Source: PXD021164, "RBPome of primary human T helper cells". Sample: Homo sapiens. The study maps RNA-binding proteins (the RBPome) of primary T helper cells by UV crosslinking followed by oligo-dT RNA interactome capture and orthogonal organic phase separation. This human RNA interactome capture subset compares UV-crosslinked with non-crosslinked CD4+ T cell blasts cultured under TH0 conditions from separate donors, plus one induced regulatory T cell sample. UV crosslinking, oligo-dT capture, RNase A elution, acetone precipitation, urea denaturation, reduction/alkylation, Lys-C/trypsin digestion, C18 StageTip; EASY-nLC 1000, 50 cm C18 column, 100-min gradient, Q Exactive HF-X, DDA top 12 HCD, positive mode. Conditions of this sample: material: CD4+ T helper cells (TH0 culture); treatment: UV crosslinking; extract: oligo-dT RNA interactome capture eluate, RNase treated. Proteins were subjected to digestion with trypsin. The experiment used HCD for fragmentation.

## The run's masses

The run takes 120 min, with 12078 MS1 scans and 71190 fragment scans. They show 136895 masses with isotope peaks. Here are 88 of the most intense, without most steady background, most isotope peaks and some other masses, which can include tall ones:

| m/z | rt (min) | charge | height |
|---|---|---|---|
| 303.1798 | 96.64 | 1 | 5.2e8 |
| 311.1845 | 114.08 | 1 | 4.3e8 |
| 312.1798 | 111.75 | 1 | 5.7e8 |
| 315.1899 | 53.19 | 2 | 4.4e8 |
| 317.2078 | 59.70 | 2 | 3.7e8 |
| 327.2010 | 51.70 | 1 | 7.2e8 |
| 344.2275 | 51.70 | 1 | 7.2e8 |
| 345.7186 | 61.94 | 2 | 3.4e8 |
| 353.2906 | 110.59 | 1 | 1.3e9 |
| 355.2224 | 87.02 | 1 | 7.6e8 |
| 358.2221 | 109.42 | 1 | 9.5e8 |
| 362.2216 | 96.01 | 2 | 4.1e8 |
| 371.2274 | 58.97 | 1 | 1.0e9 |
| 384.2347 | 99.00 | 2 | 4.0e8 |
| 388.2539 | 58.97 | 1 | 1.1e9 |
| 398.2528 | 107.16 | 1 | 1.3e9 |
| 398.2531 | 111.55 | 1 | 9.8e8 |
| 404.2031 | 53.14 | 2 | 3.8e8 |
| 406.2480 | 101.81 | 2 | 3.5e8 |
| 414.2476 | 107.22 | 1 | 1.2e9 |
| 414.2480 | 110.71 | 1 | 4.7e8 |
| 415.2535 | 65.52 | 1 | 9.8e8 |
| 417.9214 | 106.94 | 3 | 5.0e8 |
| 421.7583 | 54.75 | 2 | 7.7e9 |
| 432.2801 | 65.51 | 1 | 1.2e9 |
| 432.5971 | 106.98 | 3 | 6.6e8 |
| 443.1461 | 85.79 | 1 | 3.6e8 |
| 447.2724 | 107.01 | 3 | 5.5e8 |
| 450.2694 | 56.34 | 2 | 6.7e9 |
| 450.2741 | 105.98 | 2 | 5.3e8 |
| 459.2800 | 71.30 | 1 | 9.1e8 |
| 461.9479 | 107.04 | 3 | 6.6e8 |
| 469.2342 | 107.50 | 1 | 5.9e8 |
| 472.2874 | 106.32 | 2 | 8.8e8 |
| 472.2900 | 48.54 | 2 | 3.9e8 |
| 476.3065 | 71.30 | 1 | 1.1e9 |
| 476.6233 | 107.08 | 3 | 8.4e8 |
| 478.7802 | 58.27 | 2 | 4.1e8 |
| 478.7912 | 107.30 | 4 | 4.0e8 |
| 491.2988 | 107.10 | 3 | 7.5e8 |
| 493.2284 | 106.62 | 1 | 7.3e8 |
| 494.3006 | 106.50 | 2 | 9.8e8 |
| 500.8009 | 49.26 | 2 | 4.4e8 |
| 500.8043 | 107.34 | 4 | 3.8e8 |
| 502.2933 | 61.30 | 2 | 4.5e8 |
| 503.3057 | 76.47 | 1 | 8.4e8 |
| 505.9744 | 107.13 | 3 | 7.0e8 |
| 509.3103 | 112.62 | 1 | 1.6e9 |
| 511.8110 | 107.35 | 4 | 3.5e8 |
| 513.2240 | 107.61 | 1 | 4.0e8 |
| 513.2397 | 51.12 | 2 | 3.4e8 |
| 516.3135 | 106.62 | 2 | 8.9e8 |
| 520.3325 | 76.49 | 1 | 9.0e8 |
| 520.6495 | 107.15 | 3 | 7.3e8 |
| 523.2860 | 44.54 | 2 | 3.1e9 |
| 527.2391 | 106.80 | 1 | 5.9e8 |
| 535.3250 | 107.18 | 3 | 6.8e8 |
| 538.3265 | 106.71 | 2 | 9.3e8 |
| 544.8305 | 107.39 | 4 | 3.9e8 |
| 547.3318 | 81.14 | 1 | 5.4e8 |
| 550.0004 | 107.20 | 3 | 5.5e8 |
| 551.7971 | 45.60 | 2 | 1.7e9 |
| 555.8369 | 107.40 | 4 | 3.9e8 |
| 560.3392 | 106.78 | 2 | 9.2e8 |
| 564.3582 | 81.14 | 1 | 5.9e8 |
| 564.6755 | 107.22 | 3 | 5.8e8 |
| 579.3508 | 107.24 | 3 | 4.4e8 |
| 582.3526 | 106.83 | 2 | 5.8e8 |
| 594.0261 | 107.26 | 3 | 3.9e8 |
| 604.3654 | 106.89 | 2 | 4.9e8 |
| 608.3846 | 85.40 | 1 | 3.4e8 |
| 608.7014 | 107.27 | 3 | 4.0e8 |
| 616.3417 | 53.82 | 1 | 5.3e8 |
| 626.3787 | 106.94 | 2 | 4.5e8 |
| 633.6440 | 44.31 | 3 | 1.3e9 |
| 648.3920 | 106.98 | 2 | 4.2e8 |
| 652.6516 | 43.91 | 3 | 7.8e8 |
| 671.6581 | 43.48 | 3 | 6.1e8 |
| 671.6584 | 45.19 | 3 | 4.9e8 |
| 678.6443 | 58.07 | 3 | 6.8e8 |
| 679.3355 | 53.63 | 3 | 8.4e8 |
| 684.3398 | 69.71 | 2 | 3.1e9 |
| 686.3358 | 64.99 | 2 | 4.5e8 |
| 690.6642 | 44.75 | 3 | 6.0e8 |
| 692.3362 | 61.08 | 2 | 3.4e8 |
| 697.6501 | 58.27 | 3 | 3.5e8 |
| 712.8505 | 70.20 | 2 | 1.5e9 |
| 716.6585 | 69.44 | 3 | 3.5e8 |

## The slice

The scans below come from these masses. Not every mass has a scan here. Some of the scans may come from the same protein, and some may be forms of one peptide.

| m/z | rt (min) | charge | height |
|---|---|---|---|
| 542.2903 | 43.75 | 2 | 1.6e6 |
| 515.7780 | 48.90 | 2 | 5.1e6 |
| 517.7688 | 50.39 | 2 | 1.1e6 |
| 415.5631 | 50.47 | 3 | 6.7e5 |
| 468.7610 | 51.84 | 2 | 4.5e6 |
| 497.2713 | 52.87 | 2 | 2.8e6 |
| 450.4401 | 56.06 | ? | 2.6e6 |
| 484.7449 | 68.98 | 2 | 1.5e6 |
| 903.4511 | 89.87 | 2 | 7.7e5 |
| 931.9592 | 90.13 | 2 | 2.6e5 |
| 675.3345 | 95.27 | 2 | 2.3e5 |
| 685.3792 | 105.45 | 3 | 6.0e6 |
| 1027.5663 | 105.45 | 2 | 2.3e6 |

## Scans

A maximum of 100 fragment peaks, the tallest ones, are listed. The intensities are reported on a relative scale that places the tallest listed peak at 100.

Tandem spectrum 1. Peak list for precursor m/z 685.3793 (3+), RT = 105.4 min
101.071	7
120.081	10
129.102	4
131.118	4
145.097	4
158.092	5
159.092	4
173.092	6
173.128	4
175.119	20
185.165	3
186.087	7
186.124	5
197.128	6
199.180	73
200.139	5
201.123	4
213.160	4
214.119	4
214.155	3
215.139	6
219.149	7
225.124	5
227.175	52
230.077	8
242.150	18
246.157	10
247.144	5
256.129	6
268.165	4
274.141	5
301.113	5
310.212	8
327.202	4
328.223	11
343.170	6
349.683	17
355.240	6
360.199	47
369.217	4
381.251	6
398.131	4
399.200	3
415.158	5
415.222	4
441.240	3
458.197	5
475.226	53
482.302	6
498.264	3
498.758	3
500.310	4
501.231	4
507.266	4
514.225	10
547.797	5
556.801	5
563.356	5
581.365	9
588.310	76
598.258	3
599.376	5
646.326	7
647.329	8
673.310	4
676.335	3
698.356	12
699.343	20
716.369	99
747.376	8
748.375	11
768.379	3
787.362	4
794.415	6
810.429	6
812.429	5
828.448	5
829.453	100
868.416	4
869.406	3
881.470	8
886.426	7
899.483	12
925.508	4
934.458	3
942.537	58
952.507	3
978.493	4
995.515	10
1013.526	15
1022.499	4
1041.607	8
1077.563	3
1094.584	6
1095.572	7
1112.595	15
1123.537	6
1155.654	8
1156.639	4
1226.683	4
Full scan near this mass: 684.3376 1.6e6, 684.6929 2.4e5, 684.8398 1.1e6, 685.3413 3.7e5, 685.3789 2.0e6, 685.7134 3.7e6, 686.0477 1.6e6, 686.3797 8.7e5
Peptide call: ILTATVDNANVLLQIDNAR (near certain)
Labelled peaks:
- Q immonium, 101.071
- internal TA-CO, 145.097
- y1-NH3, 158.092
- internal TA, 173.092
- internal TV-CO, 173.128
- y1, 175.119
- internal VL-CO, 185.165
- internal NA, 186.087
- internal NV-CO, 186.124
- internal LT-H2O, 197.128
- a2, 199.180
- internal TV, 201.123
- internal VL, 213.160
- internal NV, 214.119
- internal LQ-CO, 214.155
- internal LT, 215.139
- b2, 227.175
- internal DN, 230.077
- internal LQ, 242.150
- y2, 246.157
- internal TAT-H2O, 256.129
- internal TAT, 274.141
- internal DNA, 301.113
- b3-H2O, 310.212
- internal NVL, 327.202
- b3, 328.223
- y3-NH3, 343.170
- y6-H2O++, 349.683
- y3, 360.199
- b4-H2O, 381.251
- internal NANV, 399.200
- internal DNAN, 415.158
- y4-NH3, 458.197
- y4, 475.226
- b5-H2O, 482.302
- b5, 500.310
- b6-H2O, 581.365
- y5, 588.310
- b6, 599.376
- y6-H2O, 698.356
- y6-NH3, 699.343
- y6, 716.369
- b8-H2O, 810.429
- y7-NH3, 812.429
- b8, 828.448
- y7, 829.453
- b9-H2O, 881.470
- b9, 899.483
- y8-NH3, 925.508
- y8, 942.537
- b10-H2O, 995.515
- b10, 1013.526
- y9, 1041.607
- b11-H2O, 1094.584
- b11-NH3, 1095.572
- b11, 1112.595
- y10, 1155.654
- y11, 1226.683

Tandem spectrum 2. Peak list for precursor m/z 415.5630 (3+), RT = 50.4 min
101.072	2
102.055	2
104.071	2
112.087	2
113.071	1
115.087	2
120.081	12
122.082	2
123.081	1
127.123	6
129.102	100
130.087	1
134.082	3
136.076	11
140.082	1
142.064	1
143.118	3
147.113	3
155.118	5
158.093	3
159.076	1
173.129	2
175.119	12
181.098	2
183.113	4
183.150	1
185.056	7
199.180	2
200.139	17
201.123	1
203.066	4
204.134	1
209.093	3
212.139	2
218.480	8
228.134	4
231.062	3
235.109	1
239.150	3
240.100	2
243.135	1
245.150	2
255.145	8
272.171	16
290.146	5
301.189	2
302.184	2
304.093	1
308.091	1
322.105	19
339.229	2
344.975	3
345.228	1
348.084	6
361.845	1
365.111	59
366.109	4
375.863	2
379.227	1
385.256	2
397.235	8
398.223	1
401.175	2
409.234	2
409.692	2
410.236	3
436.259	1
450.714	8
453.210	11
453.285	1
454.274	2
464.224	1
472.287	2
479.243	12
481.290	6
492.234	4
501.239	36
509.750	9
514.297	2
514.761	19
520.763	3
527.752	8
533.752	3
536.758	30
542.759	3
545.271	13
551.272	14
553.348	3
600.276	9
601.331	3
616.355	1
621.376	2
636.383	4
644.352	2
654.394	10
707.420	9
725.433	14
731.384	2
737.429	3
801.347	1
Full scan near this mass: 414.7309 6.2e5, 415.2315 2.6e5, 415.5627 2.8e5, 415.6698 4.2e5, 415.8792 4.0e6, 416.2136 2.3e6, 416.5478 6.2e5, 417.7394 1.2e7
Peptide call: no peptide assigned

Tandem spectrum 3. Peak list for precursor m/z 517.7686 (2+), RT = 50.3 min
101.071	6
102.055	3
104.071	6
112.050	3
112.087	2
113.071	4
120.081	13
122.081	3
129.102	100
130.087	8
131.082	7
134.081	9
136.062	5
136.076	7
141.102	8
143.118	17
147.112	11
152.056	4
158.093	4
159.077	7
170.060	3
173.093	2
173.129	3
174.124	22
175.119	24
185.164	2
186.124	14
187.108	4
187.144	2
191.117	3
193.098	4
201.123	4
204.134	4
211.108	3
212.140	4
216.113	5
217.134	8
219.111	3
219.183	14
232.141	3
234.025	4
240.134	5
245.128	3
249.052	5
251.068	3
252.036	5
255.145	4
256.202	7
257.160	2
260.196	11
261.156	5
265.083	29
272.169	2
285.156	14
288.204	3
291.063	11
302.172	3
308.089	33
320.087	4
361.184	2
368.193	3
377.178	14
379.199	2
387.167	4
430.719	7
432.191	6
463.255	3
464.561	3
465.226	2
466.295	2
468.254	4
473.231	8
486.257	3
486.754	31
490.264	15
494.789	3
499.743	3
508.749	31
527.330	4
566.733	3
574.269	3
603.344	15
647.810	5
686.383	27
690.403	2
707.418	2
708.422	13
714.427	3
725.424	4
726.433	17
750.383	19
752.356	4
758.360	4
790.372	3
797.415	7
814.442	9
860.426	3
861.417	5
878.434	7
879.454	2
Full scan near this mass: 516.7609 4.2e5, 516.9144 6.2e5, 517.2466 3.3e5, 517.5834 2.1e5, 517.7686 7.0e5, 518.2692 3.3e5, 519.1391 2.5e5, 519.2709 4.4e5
Peptide call: [Carbamidomethyl]-VQM[Oxidation]LLSDR (very likely)
Labelled peaks:
- Q immonium, 101.071
- R-NH3 immonium, 112.087
- a1, 129.102
- y1-NH3, 158.093
- y1, 175.119
- a2, 257.160
- b2, 285.156
- y5++, 302.172
- b3-CH4SO, 368.193
- y3, 377.178
- y7-H2O++, 430.719
- b3, 432.191
- y4-NH3, 473.231
- y4, 490.264
- y5, 603.344
- y6-CH4SO, 686.383
- y6, 750.383
- y7-CH4SO, 814.442
- b7, 860.426
- y7-NH3, 861.417
- y7, 878.434

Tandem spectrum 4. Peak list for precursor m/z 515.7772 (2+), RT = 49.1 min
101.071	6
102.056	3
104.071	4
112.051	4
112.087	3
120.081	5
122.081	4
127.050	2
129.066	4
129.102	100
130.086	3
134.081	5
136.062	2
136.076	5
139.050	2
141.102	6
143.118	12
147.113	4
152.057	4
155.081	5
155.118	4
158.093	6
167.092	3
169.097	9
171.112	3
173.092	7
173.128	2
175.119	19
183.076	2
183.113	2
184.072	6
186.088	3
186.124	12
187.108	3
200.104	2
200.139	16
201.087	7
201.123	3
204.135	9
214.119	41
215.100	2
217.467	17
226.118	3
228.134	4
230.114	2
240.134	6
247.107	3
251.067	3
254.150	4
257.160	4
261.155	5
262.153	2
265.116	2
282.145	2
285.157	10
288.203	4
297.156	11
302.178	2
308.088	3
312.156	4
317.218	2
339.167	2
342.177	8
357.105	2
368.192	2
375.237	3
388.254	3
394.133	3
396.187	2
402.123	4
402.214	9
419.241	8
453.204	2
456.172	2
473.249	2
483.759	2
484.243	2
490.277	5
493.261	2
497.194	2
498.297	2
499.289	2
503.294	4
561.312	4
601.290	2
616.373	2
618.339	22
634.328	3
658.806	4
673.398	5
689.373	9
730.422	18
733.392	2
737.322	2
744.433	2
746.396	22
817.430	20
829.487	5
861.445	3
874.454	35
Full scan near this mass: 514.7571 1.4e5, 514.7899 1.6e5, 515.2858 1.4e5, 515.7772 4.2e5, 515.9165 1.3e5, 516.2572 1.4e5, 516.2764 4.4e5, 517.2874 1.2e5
Peptide call: [Carbamidomethyl]-VGAGAGAAPFR (very likely)
Labelled peaks:
- internal GA-CO, 101.071
- R-NH3 immonium, 112.087
- F immonium, 120.081
- internal GA, 129.066
- a1, 129.102
- internal AP-CO, 141.102
- y1-NH3, 158.093
- internal AP, 169.097
- y1, 175.119
- internal GAG, 186.088
- a2, 186.124
- internal AGA, 200.104
- b2, 214.119
- internal AAP, 240.134
- a3, 257.160
- b3, 285.157
- internal GAAP, 297.156
- b4, 342.177
- y3-NH3, 402.214
- y3, 419.241
- y4-NH3, 473.249
- y4, 490.277
- y5, 561.312
- y6, 618.339
- y7, 689.373
- y8, 746.396
- y9, 817.430
- y10, 874.454

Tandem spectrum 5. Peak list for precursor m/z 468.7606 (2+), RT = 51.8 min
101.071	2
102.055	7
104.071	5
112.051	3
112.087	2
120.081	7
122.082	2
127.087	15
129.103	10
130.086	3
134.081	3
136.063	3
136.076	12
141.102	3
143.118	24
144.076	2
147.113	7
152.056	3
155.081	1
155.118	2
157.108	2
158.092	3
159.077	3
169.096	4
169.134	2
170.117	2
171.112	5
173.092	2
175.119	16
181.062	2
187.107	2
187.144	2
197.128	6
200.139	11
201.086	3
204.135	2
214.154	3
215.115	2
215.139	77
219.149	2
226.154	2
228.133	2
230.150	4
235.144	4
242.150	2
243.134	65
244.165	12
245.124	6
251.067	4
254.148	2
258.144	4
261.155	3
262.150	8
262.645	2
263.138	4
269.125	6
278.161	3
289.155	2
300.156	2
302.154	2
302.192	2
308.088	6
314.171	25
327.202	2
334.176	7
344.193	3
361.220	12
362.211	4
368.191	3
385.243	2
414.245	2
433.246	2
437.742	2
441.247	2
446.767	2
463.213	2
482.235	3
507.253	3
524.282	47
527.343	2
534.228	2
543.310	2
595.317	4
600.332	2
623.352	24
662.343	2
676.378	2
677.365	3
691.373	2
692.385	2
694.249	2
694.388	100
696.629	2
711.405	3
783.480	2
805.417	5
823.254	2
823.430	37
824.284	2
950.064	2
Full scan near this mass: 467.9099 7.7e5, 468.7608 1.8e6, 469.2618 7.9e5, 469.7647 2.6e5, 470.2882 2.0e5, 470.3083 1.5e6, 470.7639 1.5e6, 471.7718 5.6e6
Peptide call: IEAVYVSR (near certain)
Labelled peaks:
- E immonium, 102.055
- R-NH3 immonium, 112.087
- Y immonium, 136.076
- internal AV-CO, 143.118
- y1-H2O, 157.108
- y1-NH3, 158.092
- internal VS-H2O, 169.096
- internal AV, 171.112
- internal EA-CO, 173.092
- y1, 175.119
- internal VS, 187.107
- internal EA, 201.086
- a2, 215.139
- internal VY-CO, 235.144
- b2, 243.134
- y2-NH3, 245.124
- y2, 262.150
- y4++, 262.645
- internal VY, 263.138
- internal EAV, 300.156
- b3, 314.171
- internal AVY, 334.176
- y3-NH3, 344.193
- y3, 361.220
- internal AVYV, 433.246
- y4-NH3, 507.253
- y4, 524.282
- y5, 623.352
- y6-H2O, 676.378
- y6-NH3, 677.365
- y6, 694.388
- y7-H2O, 805.417
- y7, 823.430

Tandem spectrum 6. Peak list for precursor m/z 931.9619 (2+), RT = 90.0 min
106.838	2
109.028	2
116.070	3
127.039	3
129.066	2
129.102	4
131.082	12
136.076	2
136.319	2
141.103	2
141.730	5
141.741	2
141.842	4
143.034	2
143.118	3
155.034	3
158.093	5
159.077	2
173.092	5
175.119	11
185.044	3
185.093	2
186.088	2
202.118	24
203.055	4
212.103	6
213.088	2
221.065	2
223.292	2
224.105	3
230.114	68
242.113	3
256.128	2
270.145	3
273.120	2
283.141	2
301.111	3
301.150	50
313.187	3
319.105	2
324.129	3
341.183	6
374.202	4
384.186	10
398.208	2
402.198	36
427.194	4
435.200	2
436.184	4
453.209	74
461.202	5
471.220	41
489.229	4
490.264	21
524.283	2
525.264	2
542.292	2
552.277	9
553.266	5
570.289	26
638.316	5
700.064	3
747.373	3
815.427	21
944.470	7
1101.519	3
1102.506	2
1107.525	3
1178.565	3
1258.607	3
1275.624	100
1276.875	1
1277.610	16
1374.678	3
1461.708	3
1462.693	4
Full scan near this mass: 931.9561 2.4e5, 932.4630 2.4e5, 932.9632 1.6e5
Peptide call: [Carbamidomethyl]-TAATSVPAYEPLDSLDR (very likely)
Labelled peaks:
- a1, 131.082
- Y immonium, 136.076
- y1-NH3, 158.093
- b1, 159.077
- internal AT, 173.092
- y1, 175.119
- a2, 202.118
- b2-H2O, 212.103
- b2, 230.114
- y2-NH3, 273.120
- b3-H2O, 283.141
- b3, 301.150
- a4, 374.202
- b4-H2O, 384.186
- b4, 402.198
- internal PAYE, 461.202
- b5-H2O, 471.220
- b5, 489.229
- y4, 490.264
- b6-H2O, 570.289
- y11++, 638.316
- y7, 815.427
- y8, 944.470
- y9, 1107.525
- y10, 1178.565
- y11, 1275.624
- y12, 1374.678
- y13, 1461.708

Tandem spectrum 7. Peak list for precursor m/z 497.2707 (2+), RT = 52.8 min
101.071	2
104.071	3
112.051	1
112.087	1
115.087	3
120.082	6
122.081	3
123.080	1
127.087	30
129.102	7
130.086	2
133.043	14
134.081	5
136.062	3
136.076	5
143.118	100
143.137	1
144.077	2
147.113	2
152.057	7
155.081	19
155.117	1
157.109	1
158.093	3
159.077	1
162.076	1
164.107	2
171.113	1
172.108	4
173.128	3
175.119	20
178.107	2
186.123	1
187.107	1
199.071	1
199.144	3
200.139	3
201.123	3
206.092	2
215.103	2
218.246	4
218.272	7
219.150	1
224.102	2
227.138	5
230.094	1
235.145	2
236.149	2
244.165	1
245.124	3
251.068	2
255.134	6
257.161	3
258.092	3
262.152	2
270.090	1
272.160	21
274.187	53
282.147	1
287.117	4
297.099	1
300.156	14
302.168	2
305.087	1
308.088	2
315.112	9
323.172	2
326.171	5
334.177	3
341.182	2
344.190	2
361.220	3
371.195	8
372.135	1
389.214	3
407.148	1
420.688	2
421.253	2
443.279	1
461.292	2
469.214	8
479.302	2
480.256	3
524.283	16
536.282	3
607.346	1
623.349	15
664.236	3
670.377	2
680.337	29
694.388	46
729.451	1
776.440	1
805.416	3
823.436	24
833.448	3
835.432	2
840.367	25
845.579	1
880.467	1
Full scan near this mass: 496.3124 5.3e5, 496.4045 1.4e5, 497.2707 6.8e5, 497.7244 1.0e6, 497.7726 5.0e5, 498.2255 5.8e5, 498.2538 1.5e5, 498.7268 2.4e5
Against scan 5, the neutral mass is about 57.02 Da heavier. Recurring here: that scan's y1, y2, y3, y4, y5, y6 and y7. Shifted by that mass: scan 5's b2 to 300.156, b3 to 371.195.
Peptide call: [Carbamidomethyl]-IEAVYVSR (very likely)
Labelled peaks:
- R-NH3 immonium, 112.087
- Y immonium, 136.076
- a1, 143.118
- y1-H2O, 157.109
- y1-NH3, 158.093
- b1, 171.113
- y1, 175.119
- internal VS, 187.107
- y2-NH3, 245.124
- y2, 262.152
- a2, 272.160
- b2-H2O, 282.147
- b2, 300.156
- internal AVY, 334.177
- y3-NH3, 344.190
- y3, 361.220
- b3, 371.195
- y4, 524.283
- y5, 623.349
- y6, 694.388
- y7-H2O, 805.416
- y7, 823.436

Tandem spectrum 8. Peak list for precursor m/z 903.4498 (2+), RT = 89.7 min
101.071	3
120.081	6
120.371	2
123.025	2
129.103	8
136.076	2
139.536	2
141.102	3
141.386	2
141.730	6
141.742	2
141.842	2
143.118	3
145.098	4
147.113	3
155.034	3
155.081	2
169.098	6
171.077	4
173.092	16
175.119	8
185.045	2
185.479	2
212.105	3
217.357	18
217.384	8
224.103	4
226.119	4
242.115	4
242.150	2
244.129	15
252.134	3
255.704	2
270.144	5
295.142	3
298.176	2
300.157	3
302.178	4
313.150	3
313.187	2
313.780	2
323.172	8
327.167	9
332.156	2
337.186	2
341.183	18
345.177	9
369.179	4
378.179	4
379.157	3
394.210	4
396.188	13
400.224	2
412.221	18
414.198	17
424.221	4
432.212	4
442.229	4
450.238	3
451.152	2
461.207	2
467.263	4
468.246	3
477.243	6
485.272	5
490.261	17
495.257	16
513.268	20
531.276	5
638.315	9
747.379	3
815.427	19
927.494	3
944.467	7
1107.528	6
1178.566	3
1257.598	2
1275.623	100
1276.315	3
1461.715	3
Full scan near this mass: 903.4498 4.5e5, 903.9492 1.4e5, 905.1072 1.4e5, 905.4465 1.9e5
Compared with scan 6, this peptide measures about 57.02 Da lighter. Shared peaks include scan 6's y4, y7, y8, y9, y10, y11, y11++ and y13. Moved by the same mass: that scan's b2 to 173.092, b3 to 244.129, b4 to 345.177, b5 to 432.212.
Peptide call: TAATSVPAYEPLDSLDR (near certain)
Labelled peaks:
- Y immonium, 136.076
- internal PA-CO, 141.102
- a2, 145.098
- b2-H2O, 155.081
- internal PA, 169.098
- b2, 173.092
- y1, 175.119
- b3-H2O, 226.119
- b3, 244.129
- b4-H2O, 327.167
- b4, 345.177
- b5-H2O, 414.198
- b5, 432.212
- y4, 490.261
- b6-H2O, 513.268
- b6, 531.276
- y11++, 638.315
- y7, 815.427
- y8, 944.467
- y9, 1107.528
- y10, 1178.566
- y11-H2O, 1257.598
- y11, 1275.623
- y13, 1461.715

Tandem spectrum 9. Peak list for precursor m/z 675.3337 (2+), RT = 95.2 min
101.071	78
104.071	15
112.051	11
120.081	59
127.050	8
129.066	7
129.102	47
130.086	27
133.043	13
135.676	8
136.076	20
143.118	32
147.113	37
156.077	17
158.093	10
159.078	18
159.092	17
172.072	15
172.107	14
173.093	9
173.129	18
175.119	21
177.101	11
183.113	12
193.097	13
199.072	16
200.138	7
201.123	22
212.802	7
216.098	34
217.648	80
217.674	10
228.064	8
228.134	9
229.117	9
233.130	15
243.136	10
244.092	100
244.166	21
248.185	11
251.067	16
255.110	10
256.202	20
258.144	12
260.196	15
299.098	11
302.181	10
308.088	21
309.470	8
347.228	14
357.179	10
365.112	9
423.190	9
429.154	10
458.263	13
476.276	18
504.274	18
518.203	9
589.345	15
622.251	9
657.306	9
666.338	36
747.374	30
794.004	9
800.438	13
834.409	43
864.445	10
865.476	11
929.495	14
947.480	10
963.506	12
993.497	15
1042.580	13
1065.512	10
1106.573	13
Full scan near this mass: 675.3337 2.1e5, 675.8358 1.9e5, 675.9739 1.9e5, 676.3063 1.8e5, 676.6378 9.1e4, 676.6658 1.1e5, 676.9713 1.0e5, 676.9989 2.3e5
Peptide call: [Carbamidomethyl]-ADLEM[Oxidation]QIESLK (likely); AD[Carbamidomethyl]LEM[Oxidation]QIESLK (long shot)
The site of the modification is ambiguous.
Labelled peaks (best match):
- a1, 101.071
- b1, 129.066
- y1-H2O, 129.102
- y1-NH3, 130.086
- y1, 147.113
- a2, 216.098
- b2, 244.092
- y2, 260.196
- y3, 347.228
- b3, 357.179
- y4-H2O, 458.263
- y4, 476.276
- y5, 589.345
- precursor-H2O++, 666.338
- y7, 864.445
- y8-CH4SO, 929.495
- y8, 993.497
- y9-CH4SO, 1042.580
- y9, 1106.573

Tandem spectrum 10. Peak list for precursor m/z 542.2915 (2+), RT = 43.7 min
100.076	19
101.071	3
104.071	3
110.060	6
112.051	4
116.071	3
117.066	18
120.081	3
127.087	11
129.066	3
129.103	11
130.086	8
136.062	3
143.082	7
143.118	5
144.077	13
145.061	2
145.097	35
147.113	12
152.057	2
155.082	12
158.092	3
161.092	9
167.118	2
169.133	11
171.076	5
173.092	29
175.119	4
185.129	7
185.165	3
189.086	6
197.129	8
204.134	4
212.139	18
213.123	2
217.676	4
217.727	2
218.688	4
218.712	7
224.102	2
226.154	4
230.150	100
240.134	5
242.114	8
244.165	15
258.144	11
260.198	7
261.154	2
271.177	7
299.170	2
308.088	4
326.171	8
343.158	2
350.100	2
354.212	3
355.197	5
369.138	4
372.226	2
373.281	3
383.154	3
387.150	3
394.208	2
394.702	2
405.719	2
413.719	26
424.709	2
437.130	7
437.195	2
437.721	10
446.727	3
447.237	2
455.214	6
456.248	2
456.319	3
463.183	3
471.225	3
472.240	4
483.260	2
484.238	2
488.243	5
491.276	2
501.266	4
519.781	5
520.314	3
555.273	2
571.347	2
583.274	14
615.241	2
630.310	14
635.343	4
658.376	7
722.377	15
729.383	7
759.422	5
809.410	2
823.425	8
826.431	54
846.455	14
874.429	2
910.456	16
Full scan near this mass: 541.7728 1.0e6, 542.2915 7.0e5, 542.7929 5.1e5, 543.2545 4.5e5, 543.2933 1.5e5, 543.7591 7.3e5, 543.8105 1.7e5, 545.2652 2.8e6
Peptide call: [Carbamidomethyl]-SLPVEEQPK (very likely)
Labelled peaks:
- Q immonium, 101.071
- a1, 117.066
- y1-H2O, 129.103
- y1-NH3, 130.086
- b1, 145.061
- y1, 147.113
- y2-H2O, 226.154
- a2, 230.150
- b2-H2O, 240.134
- y2, 244.165
- b2, 258.144
- internal PVE, 326.171
- y3-H2O, 354.212
- b3, 355.197
- internal EEQ-H2O, 369.138
- y3, 372.226
- internal EEQ, 387.150
- y7++, 413.719
- internal PVEE, 455.214
- y4-H2O, 483.260
- y4-NH3, 484.238
- y4, 501.266
- internal PVEEQ, 583.274
- y5, 630.310
- y6, 729.383
- y7-NH3, 809.410
- y7, 826.431

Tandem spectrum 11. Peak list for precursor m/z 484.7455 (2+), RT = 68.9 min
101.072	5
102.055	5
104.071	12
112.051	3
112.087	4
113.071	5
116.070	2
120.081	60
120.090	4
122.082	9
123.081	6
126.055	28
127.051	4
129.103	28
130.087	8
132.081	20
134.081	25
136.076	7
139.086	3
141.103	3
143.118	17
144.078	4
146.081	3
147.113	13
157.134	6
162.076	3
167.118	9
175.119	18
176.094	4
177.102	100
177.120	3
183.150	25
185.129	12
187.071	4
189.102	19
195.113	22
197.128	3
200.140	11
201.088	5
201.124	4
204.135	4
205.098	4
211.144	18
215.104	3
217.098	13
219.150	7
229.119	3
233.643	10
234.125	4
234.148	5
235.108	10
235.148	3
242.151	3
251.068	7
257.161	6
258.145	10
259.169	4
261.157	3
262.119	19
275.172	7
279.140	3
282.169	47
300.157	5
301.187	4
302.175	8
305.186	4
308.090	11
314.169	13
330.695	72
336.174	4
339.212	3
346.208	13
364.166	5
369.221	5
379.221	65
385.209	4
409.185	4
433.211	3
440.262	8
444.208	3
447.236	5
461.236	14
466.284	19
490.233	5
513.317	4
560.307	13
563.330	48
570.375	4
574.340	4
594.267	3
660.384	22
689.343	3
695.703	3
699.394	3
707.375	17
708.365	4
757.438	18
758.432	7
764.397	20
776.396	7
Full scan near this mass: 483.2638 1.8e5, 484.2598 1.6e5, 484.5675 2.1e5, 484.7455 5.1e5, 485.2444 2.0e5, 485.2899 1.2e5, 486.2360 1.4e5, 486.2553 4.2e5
Peptide call: [Carbamidomethyl]-FGFVDAQK (very likely)
Labelled peaks:
- Q immonium, 101.072
- F immonium, 120.081
- y1-H2O, 129.103
- y1-NH3, 130.087
- y1, 147.113
- a1, 177.102
- b1, 205.098
- a2, 234.125
- y2-H2O, 257.161
- y2-NH3, 258.145
- b2, 262.119
- y2, 275.172
- y3, 346.208
- b3, 409.185
- internal FVDA, 433.211
- y4-NH3, 444.208
- y4, 461.236
- y5, 560.307
- y6, 707.375
- y7, 764.397

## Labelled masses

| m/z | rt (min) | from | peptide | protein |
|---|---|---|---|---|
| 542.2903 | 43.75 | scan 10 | [Carbamidomethyl]-SLPVEEQPK | PRPF8 |
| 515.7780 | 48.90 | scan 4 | [Carbamidomethyl]-VGAGAGAAPFR | RBM15 |
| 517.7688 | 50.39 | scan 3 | [Carbamidomethyl]-VQM[Oxidation]LLSDR | PRPF8 |
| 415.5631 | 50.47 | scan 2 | unassigned | - |
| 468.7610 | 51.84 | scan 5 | IEAVYVSR | RBM15 |
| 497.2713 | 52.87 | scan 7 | [Carbamidomethyl]-IEAVYVSR | RBM15 |
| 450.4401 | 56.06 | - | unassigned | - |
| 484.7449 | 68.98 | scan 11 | [Carbamidomethyl]-FGFVDAQK | PRPF8 |
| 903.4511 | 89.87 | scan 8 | TAATSVPAYEPLDSLDR | RBM15 |
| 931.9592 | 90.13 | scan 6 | [Carbamidomethyl]-TAATSVPAYEPLDSLDR | RBM15 |
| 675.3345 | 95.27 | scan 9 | [Carbamidomethyl]-ADLEM[Oxidation]QIESLK (site uncertain) | KRT14 (or a close relative), a contaminant |
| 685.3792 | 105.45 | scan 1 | ILTATVDNANVLLQIDNAR | KRT14 (or a close relative), a contaminant |
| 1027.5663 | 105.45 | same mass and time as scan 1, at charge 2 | ILTATVDNANVLLQIDNAR | KRT14 (or a close relative), a contaminant |

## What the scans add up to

- Scans 1 and 9: 2 peptides of Keratin, type I cytoskeletal 14 (KRT14, P02533), a common contaminant. These scans cover residues 176-194 and 233-243 of its 472 residues.
- Scans 3, 10 and 11: 3 peptides of Pre-mRNA-processing-splicing factor 8 (PRPF8, Q6P2Q9). These scans cover residues 51-58, 1851-1859 and 2259-2266 of its 2335 residues.
- Scans 4, 5, 6, 7 and 8: 3 peptides of RNA-binding protein 15 (RBM15, Q96T37). These scans cover residues 247-254, 349-359 and 600-616 of its 977 residues.